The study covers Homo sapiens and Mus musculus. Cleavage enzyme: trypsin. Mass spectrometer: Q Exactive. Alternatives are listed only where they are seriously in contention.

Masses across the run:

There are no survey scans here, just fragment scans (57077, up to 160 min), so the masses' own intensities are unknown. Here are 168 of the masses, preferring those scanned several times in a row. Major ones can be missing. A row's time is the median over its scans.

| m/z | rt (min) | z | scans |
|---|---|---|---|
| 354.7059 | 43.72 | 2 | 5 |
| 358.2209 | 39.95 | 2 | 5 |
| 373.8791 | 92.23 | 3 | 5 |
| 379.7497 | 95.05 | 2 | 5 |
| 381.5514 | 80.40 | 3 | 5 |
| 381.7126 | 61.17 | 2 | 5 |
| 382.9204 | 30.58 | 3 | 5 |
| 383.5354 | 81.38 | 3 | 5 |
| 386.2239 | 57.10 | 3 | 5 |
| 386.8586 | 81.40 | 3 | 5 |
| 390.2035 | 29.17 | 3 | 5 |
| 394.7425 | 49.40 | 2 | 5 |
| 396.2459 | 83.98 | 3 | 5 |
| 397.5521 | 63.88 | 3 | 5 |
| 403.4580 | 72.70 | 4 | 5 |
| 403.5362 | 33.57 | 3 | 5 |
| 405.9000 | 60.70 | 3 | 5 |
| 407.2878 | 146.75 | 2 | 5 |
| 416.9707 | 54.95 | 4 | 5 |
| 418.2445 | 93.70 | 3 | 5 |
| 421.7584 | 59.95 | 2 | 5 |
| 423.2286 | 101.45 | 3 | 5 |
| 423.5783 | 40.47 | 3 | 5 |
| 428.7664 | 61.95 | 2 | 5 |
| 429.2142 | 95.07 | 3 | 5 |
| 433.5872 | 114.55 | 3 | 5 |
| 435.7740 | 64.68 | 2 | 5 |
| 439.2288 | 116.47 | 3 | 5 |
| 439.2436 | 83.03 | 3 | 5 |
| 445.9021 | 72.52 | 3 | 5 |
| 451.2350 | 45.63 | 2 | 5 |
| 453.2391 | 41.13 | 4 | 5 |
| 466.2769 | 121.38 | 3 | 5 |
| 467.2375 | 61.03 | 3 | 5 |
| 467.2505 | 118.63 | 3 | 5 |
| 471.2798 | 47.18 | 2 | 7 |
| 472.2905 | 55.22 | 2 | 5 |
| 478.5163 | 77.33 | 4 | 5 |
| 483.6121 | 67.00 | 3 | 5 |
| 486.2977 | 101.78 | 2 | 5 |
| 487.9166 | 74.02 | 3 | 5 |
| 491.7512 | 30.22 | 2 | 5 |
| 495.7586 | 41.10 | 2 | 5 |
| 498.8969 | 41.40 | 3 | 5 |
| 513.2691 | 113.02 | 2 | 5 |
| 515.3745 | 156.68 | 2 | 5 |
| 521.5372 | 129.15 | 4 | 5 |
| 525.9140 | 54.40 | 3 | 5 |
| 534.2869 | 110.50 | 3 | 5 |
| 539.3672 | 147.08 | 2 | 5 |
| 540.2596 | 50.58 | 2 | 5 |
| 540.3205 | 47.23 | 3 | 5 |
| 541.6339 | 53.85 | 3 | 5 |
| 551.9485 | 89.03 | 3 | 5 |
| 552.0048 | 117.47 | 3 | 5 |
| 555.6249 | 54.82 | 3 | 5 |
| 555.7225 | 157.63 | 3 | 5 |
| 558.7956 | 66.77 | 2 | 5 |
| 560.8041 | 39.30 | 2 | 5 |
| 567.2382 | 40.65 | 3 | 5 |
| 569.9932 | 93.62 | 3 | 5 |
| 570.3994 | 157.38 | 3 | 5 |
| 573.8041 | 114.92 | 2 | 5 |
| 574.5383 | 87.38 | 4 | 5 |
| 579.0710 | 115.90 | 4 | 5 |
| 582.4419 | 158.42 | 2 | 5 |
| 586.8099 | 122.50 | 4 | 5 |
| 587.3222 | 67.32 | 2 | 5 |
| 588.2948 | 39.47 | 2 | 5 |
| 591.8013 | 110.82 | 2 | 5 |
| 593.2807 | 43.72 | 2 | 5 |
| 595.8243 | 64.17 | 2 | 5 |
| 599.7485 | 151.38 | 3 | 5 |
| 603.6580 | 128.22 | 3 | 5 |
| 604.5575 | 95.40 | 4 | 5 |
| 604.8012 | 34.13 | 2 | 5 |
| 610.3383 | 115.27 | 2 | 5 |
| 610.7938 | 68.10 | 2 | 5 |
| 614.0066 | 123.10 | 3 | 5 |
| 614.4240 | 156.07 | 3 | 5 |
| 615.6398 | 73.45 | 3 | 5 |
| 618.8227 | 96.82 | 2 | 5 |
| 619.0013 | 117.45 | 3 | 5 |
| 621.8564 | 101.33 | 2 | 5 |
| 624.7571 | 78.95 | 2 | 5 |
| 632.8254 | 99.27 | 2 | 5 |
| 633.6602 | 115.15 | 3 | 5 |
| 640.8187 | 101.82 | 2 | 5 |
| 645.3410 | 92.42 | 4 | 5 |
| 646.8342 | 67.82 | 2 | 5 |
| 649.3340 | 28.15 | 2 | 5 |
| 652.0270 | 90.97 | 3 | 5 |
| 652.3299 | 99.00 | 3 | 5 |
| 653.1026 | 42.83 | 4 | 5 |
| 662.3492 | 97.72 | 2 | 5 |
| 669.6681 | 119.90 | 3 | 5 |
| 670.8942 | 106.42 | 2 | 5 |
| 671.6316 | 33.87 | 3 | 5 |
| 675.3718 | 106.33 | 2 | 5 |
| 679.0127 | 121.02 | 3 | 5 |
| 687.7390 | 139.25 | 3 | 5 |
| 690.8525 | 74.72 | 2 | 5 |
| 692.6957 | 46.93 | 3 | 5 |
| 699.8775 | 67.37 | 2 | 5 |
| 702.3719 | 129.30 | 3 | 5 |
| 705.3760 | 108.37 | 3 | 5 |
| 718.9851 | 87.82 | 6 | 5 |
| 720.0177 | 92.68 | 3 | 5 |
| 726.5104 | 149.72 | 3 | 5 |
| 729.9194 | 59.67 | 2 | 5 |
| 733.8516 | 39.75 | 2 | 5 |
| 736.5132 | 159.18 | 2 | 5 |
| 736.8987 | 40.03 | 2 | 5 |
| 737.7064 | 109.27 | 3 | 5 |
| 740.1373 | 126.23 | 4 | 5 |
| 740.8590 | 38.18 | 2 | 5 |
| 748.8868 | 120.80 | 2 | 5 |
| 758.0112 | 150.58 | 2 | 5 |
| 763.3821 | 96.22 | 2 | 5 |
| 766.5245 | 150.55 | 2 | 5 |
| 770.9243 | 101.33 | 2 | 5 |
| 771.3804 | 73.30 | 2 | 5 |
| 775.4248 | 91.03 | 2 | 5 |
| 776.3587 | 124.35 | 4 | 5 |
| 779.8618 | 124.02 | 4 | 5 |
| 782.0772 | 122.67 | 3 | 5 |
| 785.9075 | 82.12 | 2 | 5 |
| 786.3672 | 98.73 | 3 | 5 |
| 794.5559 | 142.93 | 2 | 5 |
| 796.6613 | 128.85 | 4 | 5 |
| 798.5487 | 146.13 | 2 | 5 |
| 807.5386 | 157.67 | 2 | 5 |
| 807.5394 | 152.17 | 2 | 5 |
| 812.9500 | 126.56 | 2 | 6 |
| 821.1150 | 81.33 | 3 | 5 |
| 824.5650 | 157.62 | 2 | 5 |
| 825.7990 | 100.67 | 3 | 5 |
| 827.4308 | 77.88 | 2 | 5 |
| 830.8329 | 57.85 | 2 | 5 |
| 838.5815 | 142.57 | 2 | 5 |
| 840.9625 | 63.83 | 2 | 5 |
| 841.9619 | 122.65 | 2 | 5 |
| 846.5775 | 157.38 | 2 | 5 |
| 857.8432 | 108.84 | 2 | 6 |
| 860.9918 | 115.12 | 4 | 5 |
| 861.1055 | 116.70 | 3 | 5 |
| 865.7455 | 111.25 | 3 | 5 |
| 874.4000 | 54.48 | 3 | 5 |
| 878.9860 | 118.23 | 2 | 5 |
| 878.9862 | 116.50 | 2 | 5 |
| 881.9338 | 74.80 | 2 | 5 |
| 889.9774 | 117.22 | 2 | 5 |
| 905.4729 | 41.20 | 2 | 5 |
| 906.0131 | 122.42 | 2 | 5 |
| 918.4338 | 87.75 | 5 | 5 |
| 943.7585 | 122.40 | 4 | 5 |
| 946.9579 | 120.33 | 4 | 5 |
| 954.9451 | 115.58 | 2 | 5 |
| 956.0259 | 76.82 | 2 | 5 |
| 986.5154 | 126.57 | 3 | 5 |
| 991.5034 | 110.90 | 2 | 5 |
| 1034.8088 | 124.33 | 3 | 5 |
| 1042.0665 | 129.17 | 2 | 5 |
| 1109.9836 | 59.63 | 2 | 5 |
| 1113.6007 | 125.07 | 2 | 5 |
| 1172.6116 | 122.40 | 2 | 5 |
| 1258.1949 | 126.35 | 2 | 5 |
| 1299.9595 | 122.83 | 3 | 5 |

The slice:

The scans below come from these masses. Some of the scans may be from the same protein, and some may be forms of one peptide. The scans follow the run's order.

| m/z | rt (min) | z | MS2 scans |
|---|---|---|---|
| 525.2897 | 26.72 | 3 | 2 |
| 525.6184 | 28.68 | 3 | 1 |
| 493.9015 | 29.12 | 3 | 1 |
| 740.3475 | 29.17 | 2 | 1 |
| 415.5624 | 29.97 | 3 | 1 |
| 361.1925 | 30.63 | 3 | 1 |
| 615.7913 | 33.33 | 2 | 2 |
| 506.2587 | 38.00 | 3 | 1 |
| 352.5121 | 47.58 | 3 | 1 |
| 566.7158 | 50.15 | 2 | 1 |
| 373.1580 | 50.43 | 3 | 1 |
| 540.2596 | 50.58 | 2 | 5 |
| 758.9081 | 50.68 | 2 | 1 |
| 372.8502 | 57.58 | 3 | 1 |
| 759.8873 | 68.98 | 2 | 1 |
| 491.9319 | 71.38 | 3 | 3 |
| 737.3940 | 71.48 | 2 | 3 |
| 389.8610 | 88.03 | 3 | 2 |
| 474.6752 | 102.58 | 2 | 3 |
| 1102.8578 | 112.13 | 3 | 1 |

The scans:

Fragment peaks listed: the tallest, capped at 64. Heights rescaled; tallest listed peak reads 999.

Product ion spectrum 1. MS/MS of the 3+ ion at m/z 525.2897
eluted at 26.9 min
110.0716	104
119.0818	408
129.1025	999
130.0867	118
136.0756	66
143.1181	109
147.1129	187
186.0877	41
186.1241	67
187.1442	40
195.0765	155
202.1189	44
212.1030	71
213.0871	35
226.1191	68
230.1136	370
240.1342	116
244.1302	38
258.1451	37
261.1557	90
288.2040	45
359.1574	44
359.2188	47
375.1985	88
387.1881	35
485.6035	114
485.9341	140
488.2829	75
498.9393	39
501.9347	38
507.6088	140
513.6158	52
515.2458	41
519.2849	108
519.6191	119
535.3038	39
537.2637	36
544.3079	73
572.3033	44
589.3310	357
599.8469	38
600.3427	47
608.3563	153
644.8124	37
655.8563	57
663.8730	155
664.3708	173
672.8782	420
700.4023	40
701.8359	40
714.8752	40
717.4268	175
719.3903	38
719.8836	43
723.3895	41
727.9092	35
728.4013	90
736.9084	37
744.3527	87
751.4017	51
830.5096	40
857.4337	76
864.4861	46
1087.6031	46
Sequence: TQEKEQIKTLNNK (99%)
Source protein: Keratin, type II cytoskeletal 8 (KRT8, P05787) (or a close relative)
Fragment matches: y1-H2O (129.10), y11++ (672.88), b2 (230.11), y5 (589.33), y1 (147.11), y6 (717.43), y11-NH3++ (664.37), y11-H2O++ (663.87), y10++ (608.36), prec-NH3+++ (519.62), y1-NH3 (130.09), internal EK-H2O (240.13), prec-H2O+++ (519.28), y2 (261.16), y12-NH3++ (728.40), y3 (375.20), b6 (744.35), b7 (857.43), y4 (488.28), y9++ (544.31), b2-H2O (212.10), y6++ (359.22), y9 (1087.60), y5-NH3 (572.30), b3 (359.16), a2 (202.12), internal QEKE (515.25), y7 (830.51), y6-NH3 (700.40), y9-H2O++ (535.30), b4++ (244.13), y10-NH3++ (599.85), internal EK (258.15), y12++ (736.91), b2-NH3 (213.09), y12-H2O++ (727.91), internal EKE (387.19)

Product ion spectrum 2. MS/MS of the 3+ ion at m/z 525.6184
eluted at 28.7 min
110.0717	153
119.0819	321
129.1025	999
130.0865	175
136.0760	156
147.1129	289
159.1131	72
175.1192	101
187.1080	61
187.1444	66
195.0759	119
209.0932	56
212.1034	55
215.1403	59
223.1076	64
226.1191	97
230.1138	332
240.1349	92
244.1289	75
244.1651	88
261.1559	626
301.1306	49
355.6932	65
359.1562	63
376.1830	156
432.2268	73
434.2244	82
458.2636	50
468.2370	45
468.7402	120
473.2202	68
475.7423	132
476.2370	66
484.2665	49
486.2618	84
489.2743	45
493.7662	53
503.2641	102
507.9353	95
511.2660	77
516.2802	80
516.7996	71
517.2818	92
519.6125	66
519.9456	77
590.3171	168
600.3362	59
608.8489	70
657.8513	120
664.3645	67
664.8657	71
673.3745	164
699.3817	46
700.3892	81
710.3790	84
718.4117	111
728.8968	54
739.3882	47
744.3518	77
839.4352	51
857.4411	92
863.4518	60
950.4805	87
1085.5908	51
Against scan 1, the neutral mass is about 0.99 Da heavier. The peaks in common include scan 1's b2, b3, b4++, b6, b7, y1 and y2. Moved by the same mass, divided by the ion's charge: that scan's y3 to 376.18, y5 to 590.32, y6 to 718.41, y10++ to 608.85, y11++ to 673.37.
Sequence: TQEKEQIKTLN[Deamidated]NK (98%)
Source protein: Keratin, type II cytoskeletal 8 (KRT8, P05787) (or a close relative)
Fragment matches: y1-H2O (129.10), y2 (261.16), b2 (230.11), y1 (147.11), y1-NH3 (130.09), y5 (590.32), y11++ (673.37), y3 (376.18), b11++ (657.85), y6 (718.41), b7 (857.44), prec-NH3+++ (519.95), b6 (744.35), b4++ (244.13), y11-H2O++ iso1 (664.87), y10++ (608.85), y11-H2O++ (664.36), internal TL-CO (187.14), prec-H2O+++ (519.61), b3 (359.16), internal TL (215.14), b10++ (600.34), b2-H2O (212.10), b7-H2O (839.44), internal KTLN[Deamidated] (458.26), b8-H2O++ (484.27)

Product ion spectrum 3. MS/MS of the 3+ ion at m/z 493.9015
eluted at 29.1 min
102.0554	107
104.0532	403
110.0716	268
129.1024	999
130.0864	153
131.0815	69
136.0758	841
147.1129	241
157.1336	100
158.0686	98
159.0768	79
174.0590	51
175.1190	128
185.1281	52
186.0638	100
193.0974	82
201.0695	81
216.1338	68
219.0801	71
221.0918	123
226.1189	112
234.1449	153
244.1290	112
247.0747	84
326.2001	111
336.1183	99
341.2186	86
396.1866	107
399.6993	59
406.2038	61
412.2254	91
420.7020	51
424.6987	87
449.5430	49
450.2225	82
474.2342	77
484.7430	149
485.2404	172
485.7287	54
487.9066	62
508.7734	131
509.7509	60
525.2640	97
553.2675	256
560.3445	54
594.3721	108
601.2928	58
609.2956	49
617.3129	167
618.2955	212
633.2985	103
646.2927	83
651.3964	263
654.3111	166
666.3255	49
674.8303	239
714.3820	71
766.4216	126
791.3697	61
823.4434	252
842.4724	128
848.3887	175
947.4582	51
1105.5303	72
Sequence: MDKSAVGHEYQSK (99%)
Source protein: Src substrate cortactin (CTTN, Q14247)
Fragment matches: y1-H2O (129.10), Y immonium (136.08), M immonium (104.05), H immonium (110.07), y10++ (553.27), y1 (147.11), y12++ (674.83), y7 (848.39), y11++ (617.31), y5 (654.31), y1-NH3 (130.09), y2 (234.14), internal DK (244.13), y6++ (396.19), E immonium (102.06), y4 (525.26), y7++ (424.70), b2 (247.07), y12+++ (450.22), internal SA (159.08), y8++ (474.23), y10 (1105.53), a2 (219.08), internal SA-CO (131.08), y2-H2O (216.13), y6 (791.37), y9++ (509.75), y8 (947.46)
Likely co-fragmented peptide: YGDGPRPPK (2+), giving b2 (221.09), b3 (336.12), y3 (341.22), y5 (594.37), b6 (646.29), y6 (651.40), y7 (766.42), y8 (823.44)

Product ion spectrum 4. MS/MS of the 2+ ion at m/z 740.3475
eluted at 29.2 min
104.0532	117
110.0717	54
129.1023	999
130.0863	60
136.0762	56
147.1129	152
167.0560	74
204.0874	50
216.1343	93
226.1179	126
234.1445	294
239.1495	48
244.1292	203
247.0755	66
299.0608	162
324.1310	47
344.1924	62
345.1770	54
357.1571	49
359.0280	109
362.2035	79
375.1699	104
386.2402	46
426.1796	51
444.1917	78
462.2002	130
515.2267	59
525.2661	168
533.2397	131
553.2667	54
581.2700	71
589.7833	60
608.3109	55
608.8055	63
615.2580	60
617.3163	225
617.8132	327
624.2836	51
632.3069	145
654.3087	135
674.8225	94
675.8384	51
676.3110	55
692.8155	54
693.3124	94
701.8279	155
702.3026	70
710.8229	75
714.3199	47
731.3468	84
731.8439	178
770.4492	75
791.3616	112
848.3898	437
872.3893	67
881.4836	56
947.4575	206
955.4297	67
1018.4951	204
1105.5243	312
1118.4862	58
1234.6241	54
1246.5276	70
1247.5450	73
The same neutral mass as scan 3, at another charge and at about the same time. Recurring here: scan 3's y5, y6, y7, y8, y10, y10++, y11++ and y12++.
Sequence: MDKSAVGHEYQSK (99%)
Source protein: Src substrate cortactin (CTTN, Q14247)
Fragment matches: y1-H2O (129.10), y7 (848.39), y11++ iso1 (617.81), y10 (1105.52), y2 (234.14), y11++ (617.32), y8 (947.46), y9 (1018.50), internal DK (244.13), y4 (525.27), y1 (147.11), b6 (632.31), y5 (654.31), b5 (533.24), b4 (462.20), M immonium (104.05), y6 (791.36), b3 (375.17), y12++ (674.82), y2-H2O (216.13), prec-H2O++ (731.35), y3 (362.20), b4-H2O (444.19), b9 (955.43), b2 (247.08), y11-NH3++ (608.81), y3-H2O (344.19), y1-NH3 (130.09), b5-H2O (515.23), b10 (1118.49), Y immonium (136.08), y11-H2O++ (608.31), y3-NH3 (345.18), y10++ (553.27), H immonium (110.07), b3-H2O (357.16), internal GHE (324.13), internal KSAV (386.24)

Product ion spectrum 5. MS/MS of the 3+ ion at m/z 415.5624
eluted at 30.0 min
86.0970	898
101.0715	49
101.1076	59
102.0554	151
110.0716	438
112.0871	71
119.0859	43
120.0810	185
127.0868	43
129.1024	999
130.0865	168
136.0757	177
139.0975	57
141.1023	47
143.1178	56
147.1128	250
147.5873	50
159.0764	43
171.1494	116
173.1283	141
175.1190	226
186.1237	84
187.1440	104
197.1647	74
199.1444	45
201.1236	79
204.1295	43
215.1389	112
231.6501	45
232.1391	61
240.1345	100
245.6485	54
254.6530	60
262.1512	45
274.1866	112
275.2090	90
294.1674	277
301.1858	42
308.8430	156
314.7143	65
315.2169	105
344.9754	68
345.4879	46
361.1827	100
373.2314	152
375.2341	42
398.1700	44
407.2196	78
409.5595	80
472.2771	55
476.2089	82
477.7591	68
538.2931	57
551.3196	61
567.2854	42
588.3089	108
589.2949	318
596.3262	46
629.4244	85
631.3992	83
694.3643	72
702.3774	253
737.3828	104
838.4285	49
Sequence: RHLTGEFEKK (99%)
Source protein: GTP-binding nuclear protein Ran (RAN, P62826)
Fragment matches: y1-H2O (129.10), L/I immonium (86.10), H immonium (110.07), b2 (294.17), y1 (147.11), F immonium (120.08), y1-NH3 (130.09), E immonium (102.06), y6 (737.38), y2 (275.21), prec-H2O+++ (409.56), b6 (694.36), R-NH3 immonium (112.09), y4 (551.32), b4++ (254.65), K immonium (101.11), b4-H2O++ (245.65), b2++ (147.59), y7 (838.43), b3++ (204.13)

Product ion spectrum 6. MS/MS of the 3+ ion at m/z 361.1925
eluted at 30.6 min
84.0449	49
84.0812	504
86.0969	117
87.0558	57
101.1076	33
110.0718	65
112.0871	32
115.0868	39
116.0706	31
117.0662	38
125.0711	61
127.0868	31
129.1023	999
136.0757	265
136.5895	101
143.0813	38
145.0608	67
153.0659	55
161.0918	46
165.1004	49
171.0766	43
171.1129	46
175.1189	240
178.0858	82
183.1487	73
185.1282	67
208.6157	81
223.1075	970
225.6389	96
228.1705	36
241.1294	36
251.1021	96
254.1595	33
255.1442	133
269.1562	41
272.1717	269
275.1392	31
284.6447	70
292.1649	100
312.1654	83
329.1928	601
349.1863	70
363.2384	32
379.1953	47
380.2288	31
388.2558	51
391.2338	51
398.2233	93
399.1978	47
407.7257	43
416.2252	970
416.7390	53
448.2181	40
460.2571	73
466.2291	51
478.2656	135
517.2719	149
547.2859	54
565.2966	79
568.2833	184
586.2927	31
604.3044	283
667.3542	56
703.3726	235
Sequence: SYKVSTSGPR (99%)
Source protein: Keratin, type II cytoskeletal 8 (KRT8, P05787) (or a close relative)
Fragment matches: y4 (416.23), a2 (223.11), y3 (329.19), K-NH3 immonium (84.08), y6 (604.30), y2 (272.17), Y immonium (136.08), y1 (175.12), y7 (703.37), y5 (517.27), b4 (478.27), y2-NH3 (255.14), y2++ (136.59), internal YK (292.16), b2 (251.10), y3-NH3 (312.17), y4++ (208.62), b5 (565.30), b4-H2O (460.26), internal SG (145.06), b5-H2O (547.29), internal YKV (391.23), y3++ (165.10), b3 (379.20), y4-NH3 (399.20), y8-NH3++ (407.73), internal SG-CO (117.07), internal KV (228.17), K immonium (101.11), y2-H2O (254.16), R-NH3 immonium (112.09), y6-H2O (586.29)

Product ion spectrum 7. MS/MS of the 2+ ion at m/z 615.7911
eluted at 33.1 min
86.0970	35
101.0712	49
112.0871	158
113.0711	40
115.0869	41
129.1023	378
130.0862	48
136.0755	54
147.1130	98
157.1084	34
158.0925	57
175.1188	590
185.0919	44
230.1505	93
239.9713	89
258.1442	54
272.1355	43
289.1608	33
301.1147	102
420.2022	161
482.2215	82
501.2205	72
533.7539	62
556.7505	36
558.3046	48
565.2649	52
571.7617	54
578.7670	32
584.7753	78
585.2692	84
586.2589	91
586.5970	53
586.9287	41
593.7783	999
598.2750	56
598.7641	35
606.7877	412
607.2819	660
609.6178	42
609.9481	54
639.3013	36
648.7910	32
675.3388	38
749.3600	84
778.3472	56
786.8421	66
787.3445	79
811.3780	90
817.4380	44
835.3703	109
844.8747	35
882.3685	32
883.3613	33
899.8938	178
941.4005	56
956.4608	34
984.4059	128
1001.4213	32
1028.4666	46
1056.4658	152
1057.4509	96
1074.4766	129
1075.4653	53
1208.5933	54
Sequence: TKTEISEMNR with a sodium ion in place of a proton (+21.982 Da); the site is not settled (90%)
Source protein: Keratin, type II cytoskeletal 8 (KRT8, P05787) (or a close relative)
Fragment matches: prec-NH3++ (607.28), y1 (175.12), prec-H2O++ (606.79), y3 (420.20), R-NH3 immonium (112.09), b9 (1056.47), y8-NH3 (984.41), b2 (230.15), b7 (811.38), y6 (749.36), b4 (482.22), y8++ (501.22), y1-NH3 (158.09), y9++ (565.26), a9 (1028.47), y2-NH3 (272.14), y9-NH3++ (556.75), L/I immonium (86.10), y1-H2O (157.11), y2 (289.16), y7-NH3 (883.36), y8 (1001.42), y7-H2O (882.37)

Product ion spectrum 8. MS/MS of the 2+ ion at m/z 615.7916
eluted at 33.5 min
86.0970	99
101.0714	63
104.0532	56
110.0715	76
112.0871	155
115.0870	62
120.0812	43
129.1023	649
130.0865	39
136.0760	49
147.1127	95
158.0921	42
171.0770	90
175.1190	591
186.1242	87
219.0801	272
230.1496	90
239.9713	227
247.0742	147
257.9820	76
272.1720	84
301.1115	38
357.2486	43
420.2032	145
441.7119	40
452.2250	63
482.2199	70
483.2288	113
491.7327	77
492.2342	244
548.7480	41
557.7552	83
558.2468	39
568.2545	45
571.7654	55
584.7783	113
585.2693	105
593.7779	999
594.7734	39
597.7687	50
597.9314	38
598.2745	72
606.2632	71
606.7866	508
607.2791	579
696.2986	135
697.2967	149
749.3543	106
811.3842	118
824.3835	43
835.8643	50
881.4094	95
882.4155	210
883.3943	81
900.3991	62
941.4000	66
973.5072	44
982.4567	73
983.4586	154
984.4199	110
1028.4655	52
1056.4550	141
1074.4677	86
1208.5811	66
Same precursor as scan 7 and at about the same time. The peaks in common include that scan's b2, b4, b7, b9, y1, y3 and y6.
Sequence: TKTEISEMNR + a sodium ion in place of a proton (+21.982 Da) (site open) (90%)
Source protein: Keratin, type II cytoskeletal 8 (KRT8, P05787) (or a close relative)
Fragment matches: y1 (175.12), prec-NH3++ (607.28), prec-H2O++ (606.79), R-NH3 immonium (112.09), y3 (420.20), b9 (1056.46), b7 (811.38), y8-NH3 (984.42), y6 (749.35), L/I immonium (86.10), b2 (230.15), b4 (482.22), y7 (900.40), M immonium (104.05), a9 (1028.47), y1-NH3 (158.09)

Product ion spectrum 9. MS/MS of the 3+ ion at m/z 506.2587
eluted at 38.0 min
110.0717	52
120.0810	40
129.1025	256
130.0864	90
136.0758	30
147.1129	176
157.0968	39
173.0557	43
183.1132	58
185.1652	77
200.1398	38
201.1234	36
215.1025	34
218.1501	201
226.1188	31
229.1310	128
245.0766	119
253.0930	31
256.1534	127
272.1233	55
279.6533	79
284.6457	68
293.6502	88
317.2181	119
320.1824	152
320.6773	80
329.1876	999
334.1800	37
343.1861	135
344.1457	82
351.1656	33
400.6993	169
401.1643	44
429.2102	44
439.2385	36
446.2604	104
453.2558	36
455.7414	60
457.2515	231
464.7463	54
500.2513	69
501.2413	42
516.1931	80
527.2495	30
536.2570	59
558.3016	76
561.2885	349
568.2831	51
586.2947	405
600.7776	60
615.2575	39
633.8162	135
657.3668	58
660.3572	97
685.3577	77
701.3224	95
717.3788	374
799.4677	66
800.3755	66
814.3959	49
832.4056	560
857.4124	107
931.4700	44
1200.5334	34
Sequence: RKGDEVDGVDEVAK (99%)
Source protein: Poly [ADP-ribose] polymerase 1 (PARP1, P09874)
Fragment matches: y8 (832.41), b5 (586.29), y7 (717.38), y5 (561.29), y1-H2O (129.10), b4 (457.25), y2 (218.15), y1 (147.11), b7++ (400.70), b6++ (343.19), b4++ (229.13), y3 (317.22), internal DE (245.08), b8 (857.41), y4 (446.26), y6 (660.36), y1-NH3 (130.09), b5++ (293.65), internal DEV (344.15), b6 (685.36), a5 (558.30), prec-H2O+++ (500.25), b5-H2O++ (284.65), b11++ (600.78), b10++ (536.26), a6 (657.37), internal VDG (272.12), b5-H2O (568.28), y8-H2O (814.40), y9 (931.47), internal GDEV (401.16), b8++ (429.21), internal GD (173.06), internal GV (157.10), y2-H2O (200.14), b6-H2O++ (334.18), y2-NH3 (201.12), b4-H2O (439.24), internal VD (215.10), b10-H2O++ (527.25)

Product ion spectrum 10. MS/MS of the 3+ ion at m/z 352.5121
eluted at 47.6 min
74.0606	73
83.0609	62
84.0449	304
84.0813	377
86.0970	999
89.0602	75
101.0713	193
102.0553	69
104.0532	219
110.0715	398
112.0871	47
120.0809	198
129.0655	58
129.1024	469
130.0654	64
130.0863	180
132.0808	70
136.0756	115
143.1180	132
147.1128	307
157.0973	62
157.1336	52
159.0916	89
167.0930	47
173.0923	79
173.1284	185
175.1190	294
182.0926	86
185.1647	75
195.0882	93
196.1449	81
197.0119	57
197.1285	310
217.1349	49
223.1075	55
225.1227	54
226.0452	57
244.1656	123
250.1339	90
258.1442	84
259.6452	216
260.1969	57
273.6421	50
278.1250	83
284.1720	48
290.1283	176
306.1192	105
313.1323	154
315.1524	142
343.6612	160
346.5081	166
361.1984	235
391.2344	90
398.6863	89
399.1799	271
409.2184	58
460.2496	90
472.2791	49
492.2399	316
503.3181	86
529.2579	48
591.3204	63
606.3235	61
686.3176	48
Sequence: QLQGHMWR (99%)
Source protein: Enolase-phosphatase E1 (ENOPH1, Q9UHY7)
Fragment matches: L/I immonium (86.10), H immonium (110.07), y3 (492.24), Q-NH3 immonium (84.04), y1 (175.12), y6-NH3++ (399.18), y2 (361.20), M immonium (104.05), a1 (101.07), prec-H2O+++ (346.51), y5++ (343.66), y4++ (315.15), W immonium (159.09), b4-H2O (409.22), b2-NH3 (225.12), b5-H2O++ (273.64), y5 (686.32), R-NH3 immonium (112.09)

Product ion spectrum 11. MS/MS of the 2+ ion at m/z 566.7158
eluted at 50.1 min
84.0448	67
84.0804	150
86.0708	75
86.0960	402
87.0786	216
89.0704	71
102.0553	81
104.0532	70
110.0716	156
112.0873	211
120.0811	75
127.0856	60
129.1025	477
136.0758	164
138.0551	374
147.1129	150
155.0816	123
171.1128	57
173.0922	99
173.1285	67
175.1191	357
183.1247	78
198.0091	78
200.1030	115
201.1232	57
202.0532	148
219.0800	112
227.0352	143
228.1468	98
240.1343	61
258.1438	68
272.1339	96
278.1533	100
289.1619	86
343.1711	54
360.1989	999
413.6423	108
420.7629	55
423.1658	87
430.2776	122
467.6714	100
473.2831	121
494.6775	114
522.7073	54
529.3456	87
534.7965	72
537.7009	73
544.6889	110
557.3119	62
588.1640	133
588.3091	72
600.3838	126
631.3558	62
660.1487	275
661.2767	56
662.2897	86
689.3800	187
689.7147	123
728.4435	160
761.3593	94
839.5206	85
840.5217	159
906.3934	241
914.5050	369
Sequence: AQYEDIANR plus an iron(III) ion in place of three protons (+52.911 Da), site not determined (90%)
Source protein: Keratin, type II cytoskeletal 8 (KRT8, P05787) (or a close relative)
Fragment matches: y3 (360.20), L/I immonium (86.10), y1 (175.12), b5 (660.15), R-NH3 immonium (112.09), Y immonium (136.08), y4 (473.28), b2 (200.10), y2-NH3 (272.13), y2 (289.16), y5 (588.31), Q-NH3 immonium (84.04), y3-NH3 (343.17)

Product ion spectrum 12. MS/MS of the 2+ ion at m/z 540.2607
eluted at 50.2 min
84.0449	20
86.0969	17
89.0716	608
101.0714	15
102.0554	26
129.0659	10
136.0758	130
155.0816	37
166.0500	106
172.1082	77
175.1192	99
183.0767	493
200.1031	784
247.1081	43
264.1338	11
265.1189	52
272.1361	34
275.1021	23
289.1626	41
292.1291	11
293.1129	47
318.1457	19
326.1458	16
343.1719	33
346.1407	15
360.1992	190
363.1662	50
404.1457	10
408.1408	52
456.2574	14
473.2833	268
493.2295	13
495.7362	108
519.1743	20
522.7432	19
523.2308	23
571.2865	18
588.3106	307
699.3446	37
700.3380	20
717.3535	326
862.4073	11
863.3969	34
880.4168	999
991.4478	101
Compared with scan 11, this peptide measures about 52.91 Da lighter. Recurring here: scan 11's b2, y1, y2, y3, y4 and y5.
Sequence: AQYEDIANR (99%)
Source protein: Keratin, type II cytoskeletal 8 (KRT8, P05787) (or a close relative)
Fragment matches: y7 (880.42), b2 (200.10), b2-NH3 (183.08), y6 (717.35), y5 (588.31), y4 (473.28), y3 (360.20), Y immonium (136.08), y8-H2O++ (495.74), y8-NH3 (991.45), y1 (175.12), a2 (172.11), internal YE-CO (265.12), internal YED (408.14), b3 (363.17), internal YE (293.11), y2 (289.16), y6-H2O (699.34), y2-NH3 (272.14), y7-NH3 (863.40), y3-NH3 (343.17), E immonium (102.06), internal YE-H2O (275.10), E-H2O immonium (84.04), y5-NH3 (571.29), L/I immonium (86.10), Q immonium (101.07), b3-NH3 (346.14), y4-NH3 (456.26), y7-H2O (862.41), internal QY-CO (264.13), internal QY (292.13)

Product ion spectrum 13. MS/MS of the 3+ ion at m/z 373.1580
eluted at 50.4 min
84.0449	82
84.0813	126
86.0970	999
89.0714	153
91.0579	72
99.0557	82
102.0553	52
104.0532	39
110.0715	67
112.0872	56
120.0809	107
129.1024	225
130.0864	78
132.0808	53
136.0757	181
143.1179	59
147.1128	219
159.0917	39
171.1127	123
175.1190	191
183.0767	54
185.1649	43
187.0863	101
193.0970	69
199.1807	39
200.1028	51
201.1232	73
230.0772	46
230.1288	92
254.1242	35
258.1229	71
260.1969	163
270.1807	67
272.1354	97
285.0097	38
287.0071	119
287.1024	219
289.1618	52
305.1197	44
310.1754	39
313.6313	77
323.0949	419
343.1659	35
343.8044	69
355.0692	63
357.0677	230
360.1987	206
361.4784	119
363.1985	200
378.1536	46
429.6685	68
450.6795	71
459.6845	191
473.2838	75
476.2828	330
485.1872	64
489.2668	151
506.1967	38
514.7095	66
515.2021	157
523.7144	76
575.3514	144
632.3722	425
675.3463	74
Against scan 12, the neutral mass is about 37.95 Da heavier. Recurring here: that scan's b2, y1, y2, y3 and y4.
Sequence: AQYEDIANR + a calcium ion in place of two protons (+37.947 Da) (site open) (90%)
Source protein: Keratin, type II cytoskeletal 8 (KRT8, P05787) (or a close relative)
Fragment matches: L/I immonium (86.10), y3 (360.20), y1 (175.12), y7++ (459.68), Y immonium (136.08), y8-NH3++ (515.20), y2-NH3 (272.14), E-H2O immonium (84.04), y5++ (313.63), y8++ (523.71), y4 (473.28), y7-H2O++ (450.68), y8-H2O++ (514.71), R-NH3 immonium (112.09), b2-NH3 (183.08), E immonium (102.06), y2 (289.16), b2 (200.10), y6++ (378.15), y5-NH3++ (305.12)

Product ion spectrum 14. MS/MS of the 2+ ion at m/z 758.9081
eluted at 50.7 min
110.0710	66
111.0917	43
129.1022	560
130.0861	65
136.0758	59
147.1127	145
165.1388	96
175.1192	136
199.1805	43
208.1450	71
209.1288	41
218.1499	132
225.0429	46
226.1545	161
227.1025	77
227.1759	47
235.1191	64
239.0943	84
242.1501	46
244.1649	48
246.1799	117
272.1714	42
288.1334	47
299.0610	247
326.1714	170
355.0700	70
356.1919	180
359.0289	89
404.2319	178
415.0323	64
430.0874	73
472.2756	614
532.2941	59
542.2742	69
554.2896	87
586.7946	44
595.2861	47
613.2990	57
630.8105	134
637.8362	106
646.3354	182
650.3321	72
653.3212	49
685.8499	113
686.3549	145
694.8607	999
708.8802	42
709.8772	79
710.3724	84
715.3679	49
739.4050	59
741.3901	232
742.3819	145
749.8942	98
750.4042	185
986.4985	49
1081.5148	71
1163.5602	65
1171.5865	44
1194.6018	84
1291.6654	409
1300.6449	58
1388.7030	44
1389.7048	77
Sequence: KPPLLNNADSVQAK, carrying a sodium ion in place of a proton (+21.982 Da) at an undetermined site (90%)
Source protein: Poly [ADP-ribose] polymerase 1 (PARP1, P09874)
Fragment matches: y13++ (694.86), y1-H2O (129.10), y12 (1291.67), prec-NH3++ (750.40), y12++ (646.34), b2 (226.15), y1 (147.11), y13-NH3++ (686.35), y2 (218.15), b13++ (685.85), prec-H2O++ (749.89), y11 (1194.60), b12++ (650.33), y10 (1081.51), b2-H2O (208.15), y1-NH3 (130.09), y13 (1388.70), b11 (1171.59), b2-NH3 (209.13)

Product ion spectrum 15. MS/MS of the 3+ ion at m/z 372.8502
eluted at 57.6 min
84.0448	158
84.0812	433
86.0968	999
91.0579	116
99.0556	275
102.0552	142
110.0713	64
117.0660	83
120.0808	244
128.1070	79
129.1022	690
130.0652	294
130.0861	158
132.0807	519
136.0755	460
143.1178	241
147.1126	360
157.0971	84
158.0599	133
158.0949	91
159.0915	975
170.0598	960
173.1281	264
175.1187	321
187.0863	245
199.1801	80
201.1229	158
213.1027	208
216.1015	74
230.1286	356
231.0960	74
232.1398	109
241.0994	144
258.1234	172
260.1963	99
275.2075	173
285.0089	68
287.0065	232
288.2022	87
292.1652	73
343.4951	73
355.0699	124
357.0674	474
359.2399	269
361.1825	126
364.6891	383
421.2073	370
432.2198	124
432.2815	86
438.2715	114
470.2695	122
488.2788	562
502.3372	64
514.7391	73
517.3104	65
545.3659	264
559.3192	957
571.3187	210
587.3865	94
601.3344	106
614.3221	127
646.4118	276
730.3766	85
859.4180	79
Sequence: AWEEYYKK (95%)
Source protein: Far upstream element-binding protein 2 (KHSRP, Q92945) (or a close relative)
Fragment matches: W immonium (159.09), y1-H2O (129.10), Y immonium (136.08), K-NH3 immonium (84.08), y6-H2O++ (421.21), y1 (147.11), a2 (230.13), y2 (275.21), b2 (258.12), E-H2O immonium (84.04), y1-NH3 (130.09), E immonium (102.06), y3 (438.27), y4 (601.33), y5 (730.38), y6 (859.42), y7-NH3++ (514.74)

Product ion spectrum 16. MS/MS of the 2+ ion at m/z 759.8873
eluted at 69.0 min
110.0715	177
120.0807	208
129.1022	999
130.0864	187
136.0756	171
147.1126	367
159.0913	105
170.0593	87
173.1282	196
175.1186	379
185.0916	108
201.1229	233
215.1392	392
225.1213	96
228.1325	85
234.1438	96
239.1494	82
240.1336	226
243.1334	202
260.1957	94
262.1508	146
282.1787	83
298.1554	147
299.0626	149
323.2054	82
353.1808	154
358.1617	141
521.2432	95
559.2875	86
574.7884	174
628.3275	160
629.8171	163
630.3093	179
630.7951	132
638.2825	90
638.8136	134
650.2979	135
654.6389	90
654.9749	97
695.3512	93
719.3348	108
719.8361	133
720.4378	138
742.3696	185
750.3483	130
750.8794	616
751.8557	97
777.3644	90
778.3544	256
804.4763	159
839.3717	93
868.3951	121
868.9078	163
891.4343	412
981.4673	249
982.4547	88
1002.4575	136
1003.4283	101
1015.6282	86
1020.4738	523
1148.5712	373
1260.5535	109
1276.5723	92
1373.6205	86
Sequence: ELQKELQEQMSR (90%)
Source protein: eIF5-mimic protein 2 (BZW1, Q7L1Q6)
Fragment matches: prec-H2O++ (750.88), y8 (1020.47), y7 (891.43), a2 (215.14), y1 (175.12), y9 (1148.57), y6 (778.35), b2 (243.13), y10-NH3++ (630.31), y9++ (574.79), y10-H2O++ (629.82), b5 (628.33), b3-H2O (353.18), y2 (262.15), y8-H2O (1002.46), y5 (650.30), y10++ (638.81), b2-H2O (225.12), y4 (521.24), y11++ (695.35)

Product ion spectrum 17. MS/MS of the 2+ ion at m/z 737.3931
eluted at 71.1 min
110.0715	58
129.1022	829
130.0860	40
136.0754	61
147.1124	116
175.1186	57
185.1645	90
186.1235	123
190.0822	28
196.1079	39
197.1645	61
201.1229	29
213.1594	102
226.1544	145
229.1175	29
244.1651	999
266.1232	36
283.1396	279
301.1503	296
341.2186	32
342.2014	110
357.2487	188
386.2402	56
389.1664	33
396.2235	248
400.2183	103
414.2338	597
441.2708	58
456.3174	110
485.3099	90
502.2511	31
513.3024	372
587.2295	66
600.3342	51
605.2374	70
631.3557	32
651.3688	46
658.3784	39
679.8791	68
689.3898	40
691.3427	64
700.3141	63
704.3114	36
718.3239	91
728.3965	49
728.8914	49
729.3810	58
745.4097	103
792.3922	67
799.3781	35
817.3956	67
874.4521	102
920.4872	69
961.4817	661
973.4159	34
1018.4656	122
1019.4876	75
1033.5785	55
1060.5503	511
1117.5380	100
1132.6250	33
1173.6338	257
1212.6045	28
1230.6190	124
Sequence: DGKLVSESSDVLPK (99%)
Source protein: Keratin, type II cytoskeletal 8 (KRT8, P05787) (or a close relative)
Fragment matches: y2 (244.17), y1-H2O (129.10), y9 (961.48), b4 (414.23), y10 (1060.55), b5 (513.30), b3 (301.15), b3-H2O (283.14), y11 (1173.63), b4-H2O (396.22), y3 (357.25), y2-H2O (226.15), b12 (1230.62), internal GK (186.12), b10 (1018.47), y1 (147.11), y4 (456.32), y7 (745.41), internal LV (213.16), y8 (874.45), b11 (1117.54), a5 (485.31), internal LV-CO (185.16), y13++ (679.88), b7 (729.38), a4 (386.24), b6 (600.33), y12++ (651.37), y1-NH3 (130.09), y6 (658.38), b8-NH3 (799.38), internal SSDV (389.17), b12-H2O (1212.60)

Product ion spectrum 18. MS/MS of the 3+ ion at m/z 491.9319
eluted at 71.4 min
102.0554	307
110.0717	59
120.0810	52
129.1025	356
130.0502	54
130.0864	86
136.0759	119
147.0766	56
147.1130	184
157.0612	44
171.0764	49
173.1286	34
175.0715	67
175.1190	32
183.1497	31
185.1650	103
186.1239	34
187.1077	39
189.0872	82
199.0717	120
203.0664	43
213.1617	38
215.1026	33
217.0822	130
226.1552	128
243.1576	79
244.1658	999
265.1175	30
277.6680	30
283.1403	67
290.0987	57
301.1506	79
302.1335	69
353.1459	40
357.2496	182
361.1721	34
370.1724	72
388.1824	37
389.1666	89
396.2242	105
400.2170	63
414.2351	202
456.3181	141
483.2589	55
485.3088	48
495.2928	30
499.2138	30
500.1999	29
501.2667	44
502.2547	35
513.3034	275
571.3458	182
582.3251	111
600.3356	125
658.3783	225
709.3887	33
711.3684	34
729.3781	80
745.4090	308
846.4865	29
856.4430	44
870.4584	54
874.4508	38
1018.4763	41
The same neutral mass as scan 17, at another charge and at about the same time. Recurring here: that scan's b10, y1, y2, y3, y4, y6, y7 and y8.
Sequence: DGKLVSESSDVLPK (99%)
Source protein: Keratin, type II cytoskeletal 8 (KRT8, P05787) (or a close relative)
Fragment matches: y2 (244.17), y1-H2O (129.10), y7 (745.41), E immonium (102.06), b5 (513.30), y6 (658.38), b4 (414.24), y1 (147.11), y5 (571.35), y3 (357.25), y4 (456.32), internal SE (217.08), y2-H2O (226.16), b6 (600.34), internal SE-H2O (199.07), b6-H2O (582.33), b4-H2O (396.22), internal LV-CO (185.17), internal SSDV (389.17), y1-NH3 (130.09), internal SE-CO (189.09), b7 (729.38), b3 (301.15), internal SDV (302.13), b3-H2O (283.14), internal SS (175.07), internal SSD (290.10), internal SS-CO (147.08), a5 (485.31), internal SS-H2O (157.06), y8-H2O (856.44), internal SD (203.07), b10 (1018.48), internal VS (187.11), internal LV (213.16), y8 (874.45), b7-H2O (711.37), internal GK (186.12), internal DV (215.10), b5-H2O (495.29)

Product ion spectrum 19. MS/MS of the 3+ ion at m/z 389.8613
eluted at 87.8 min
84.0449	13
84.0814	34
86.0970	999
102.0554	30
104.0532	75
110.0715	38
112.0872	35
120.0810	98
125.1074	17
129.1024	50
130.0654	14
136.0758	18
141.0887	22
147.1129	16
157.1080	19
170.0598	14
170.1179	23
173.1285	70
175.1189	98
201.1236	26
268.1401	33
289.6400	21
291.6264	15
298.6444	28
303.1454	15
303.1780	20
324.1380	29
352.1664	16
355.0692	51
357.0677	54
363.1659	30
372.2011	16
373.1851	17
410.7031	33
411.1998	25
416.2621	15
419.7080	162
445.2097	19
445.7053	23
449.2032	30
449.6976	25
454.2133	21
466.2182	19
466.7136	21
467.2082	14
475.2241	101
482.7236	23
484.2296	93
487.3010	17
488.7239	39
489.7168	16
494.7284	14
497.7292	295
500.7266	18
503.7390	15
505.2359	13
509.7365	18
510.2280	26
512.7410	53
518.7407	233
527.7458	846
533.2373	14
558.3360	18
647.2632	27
Sequence: LSELEAALQR with a calcium ion in place of two protons (+37.947 Da) (unlocalised) (90%)
Source protein: Keratin, type II cytoskeletal 8 (KRT8, P05787) (or a close relative)
Fragment matches: L/I immonium (86.10), y9++ (527.75), y9-H2O++ (518.74), y7++ (419.71), y8-H2O++ (475.22), y1 (175.12), y8++ (484.23), a2 (173.13), R-NH3 immonium (112.09), y7-H2O++ (410.70), E immonium (102.06), y6++ (363.17), b2 (201.12), y7-NH3++ (411.20), y2 (303.18), y1-H2O (157.11), y5 (558.34), y4 (487.30), y9+++ (352.17), y3 (416.26), E-H2O immonium (84.04)

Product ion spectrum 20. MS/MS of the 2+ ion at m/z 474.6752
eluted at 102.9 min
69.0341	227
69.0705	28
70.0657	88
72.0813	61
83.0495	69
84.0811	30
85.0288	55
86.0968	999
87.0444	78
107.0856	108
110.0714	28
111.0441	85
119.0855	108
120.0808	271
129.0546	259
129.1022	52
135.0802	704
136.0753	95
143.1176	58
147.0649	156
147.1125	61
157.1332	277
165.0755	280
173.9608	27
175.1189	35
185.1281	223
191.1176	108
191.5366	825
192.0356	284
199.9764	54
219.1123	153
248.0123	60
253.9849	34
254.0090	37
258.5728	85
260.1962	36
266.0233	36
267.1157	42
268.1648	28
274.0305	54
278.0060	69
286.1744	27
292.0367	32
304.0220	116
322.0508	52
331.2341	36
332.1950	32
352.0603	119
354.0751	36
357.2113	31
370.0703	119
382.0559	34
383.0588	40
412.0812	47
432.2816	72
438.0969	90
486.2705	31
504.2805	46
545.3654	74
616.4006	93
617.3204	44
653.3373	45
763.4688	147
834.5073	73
Sequence: none found
Some peaks fit a peptide that may have been co-isolated: IAFAITAIK (2+), giving y1 (147.11), b2 (185.13), y2 (260.20), y3 (331.23), b3 (332.20), y4 (432.28), y5 (545.37), y6 (616.40), y7 (763.47), y8 (834.51)

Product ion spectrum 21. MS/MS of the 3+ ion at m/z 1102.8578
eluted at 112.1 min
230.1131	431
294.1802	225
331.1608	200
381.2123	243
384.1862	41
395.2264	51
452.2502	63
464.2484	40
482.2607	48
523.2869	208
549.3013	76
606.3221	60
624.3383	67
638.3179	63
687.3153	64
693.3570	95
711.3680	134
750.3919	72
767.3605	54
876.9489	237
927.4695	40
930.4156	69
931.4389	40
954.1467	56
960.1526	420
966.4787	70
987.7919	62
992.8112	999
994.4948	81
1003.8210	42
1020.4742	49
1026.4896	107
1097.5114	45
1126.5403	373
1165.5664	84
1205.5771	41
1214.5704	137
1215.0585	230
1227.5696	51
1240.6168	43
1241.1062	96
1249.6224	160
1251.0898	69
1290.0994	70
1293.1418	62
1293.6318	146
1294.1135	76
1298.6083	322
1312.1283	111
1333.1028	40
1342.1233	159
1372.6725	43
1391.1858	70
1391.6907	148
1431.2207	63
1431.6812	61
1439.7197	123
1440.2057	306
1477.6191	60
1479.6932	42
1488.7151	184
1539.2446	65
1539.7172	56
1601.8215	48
Sequence: TQTPPVSPAPQPTEERLPSS[Phospho]PVYEDAASFK (75%); or TQTPPVSPAPQPTEERLPS[Phospho]SPVYEDAASFK (15%)
Source protein: Src substrate cortactin (CTTN, Q14247)
Fragment matches, taking the likeliest candidate: y27+++ (992.81), b2 (230.11), y10 (1126.54), y23++ (1298.61), y26++ (1440.21), y3 (381.21), y2 (294.18), y5 (523.29), b3 (331.16), y27++ (1488.72), y23-H3PO4++ (1249.62), y24++ (1342.12), y26-H3PO4++ iso1 (1391.69), y21++ (1214.57), b7 (711.37), y27-H3PO4++ (1439.72), y28+++ (1026.49), b7-H2O (693.36), y21-H3PO4++ (1165.57), internal PPVSPA (549.30), y23-NH3++ (1290.10), y26-H3PO4++ (1391.19), y8 (930.42), b6 (624.34), y28++ (1539.24), y6 (638.32), y4 (452.25), y24-H3PO4++ (1293.14), y26-NH3++ (1431.68), y13 (1477.62), b6-H2O (606.32), y7 (767.36), y27-H2O++ (1479.69), y7++ (384.19), y24-H2O++ (1333.10)

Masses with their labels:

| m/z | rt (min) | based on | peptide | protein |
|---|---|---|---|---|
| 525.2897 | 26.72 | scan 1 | TQEKEQIKTLNNK | KRT8 (or a close relative) |
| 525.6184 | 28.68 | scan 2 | TQEKEQIKTLN[Deamidated]NK | KRT8 (or a close relative) |
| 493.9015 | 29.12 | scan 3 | MDKSAVGHEYQSK | CTTN |
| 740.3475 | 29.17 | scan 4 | MDKSAVGHEYQSK | CTTN |
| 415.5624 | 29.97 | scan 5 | RHLTGEFEKK | RAN |
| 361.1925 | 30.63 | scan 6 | SYKVSTSGPR | KRT8 (or a close relative) |
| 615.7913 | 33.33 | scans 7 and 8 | TKTEISEMNR plus a sodium ion in place of a proton (+21.982 Da), site not determined | KRT8 (or a close relative) |
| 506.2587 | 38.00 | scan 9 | RKGDEVDGVDEVAK | PARP1 |
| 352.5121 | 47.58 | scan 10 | QLQGHMWR | ENOPH1 |
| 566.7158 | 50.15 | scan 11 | AQYEDIANR and an iron(III) ion in place of three protons (+52.911 Da), position not fixed by the fragments | KRT8 (or a close relative) |
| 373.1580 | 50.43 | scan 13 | AQYEDIANR + a calcium ion in place of two protons (+37.947 Da) (site open) | KRT8 (or a close relative) |
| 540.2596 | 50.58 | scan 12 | AQYEDIANR | KRT8 (or a close relative) |
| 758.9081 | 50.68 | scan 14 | KPPLLNNADSVQAK plus a sodium ion in place of a proton (+21.982 Da), site not determined | PARP1 |
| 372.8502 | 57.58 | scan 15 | AWEEYYKK | KHSRP (or a close relative) |
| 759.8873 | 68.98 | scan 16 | ELQKELQEQMSR | BZW1 |
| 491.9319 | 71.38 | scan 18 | DGKLVSESSDVLPK | KRT8 (or a close relative) |
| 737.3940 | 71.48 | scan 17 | DGKLVSESSDVLPK | KRT8 (or a close relative) |
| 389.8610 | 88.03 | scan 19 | LSELEAALQR plus a calcium ion in place of two protons (+37.947 Da), site not determined | KRT8 (or a close relative) |
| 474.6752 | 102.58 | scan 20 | unknown | - |
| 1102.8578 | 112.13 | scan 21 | TQTPPVSPAPQPTEERLPSS[Phospho]PVYEDAASFK (site uncertain) | CTTN |

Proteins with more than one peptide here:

- Scans 1, 2, 6, 7, 8, 11, 12, 13, 17, 18 and 19: 6 peptides of Keratin, type II cytoskeletal 8 (KRT8, P05787). These scans cover residues 9-18, 89-101, 265-273, 303-312, 353-362 and 470-483 of its 483 residues. 1 of the peptides could also come from a close relative.
- Scans 3, 4 and 21: 2 peptides of Src substrate cortactin (CTTN, Q14247). These scans cover residues 95-107 and 399-428 of its 550 residues.
- Scans 9 and 14: 2 peptides of Poly [ADP-ribose] polymerase 1 (PARP1, P09874). These scans cover residues 208-221 and 748-761 of its 1014 residues.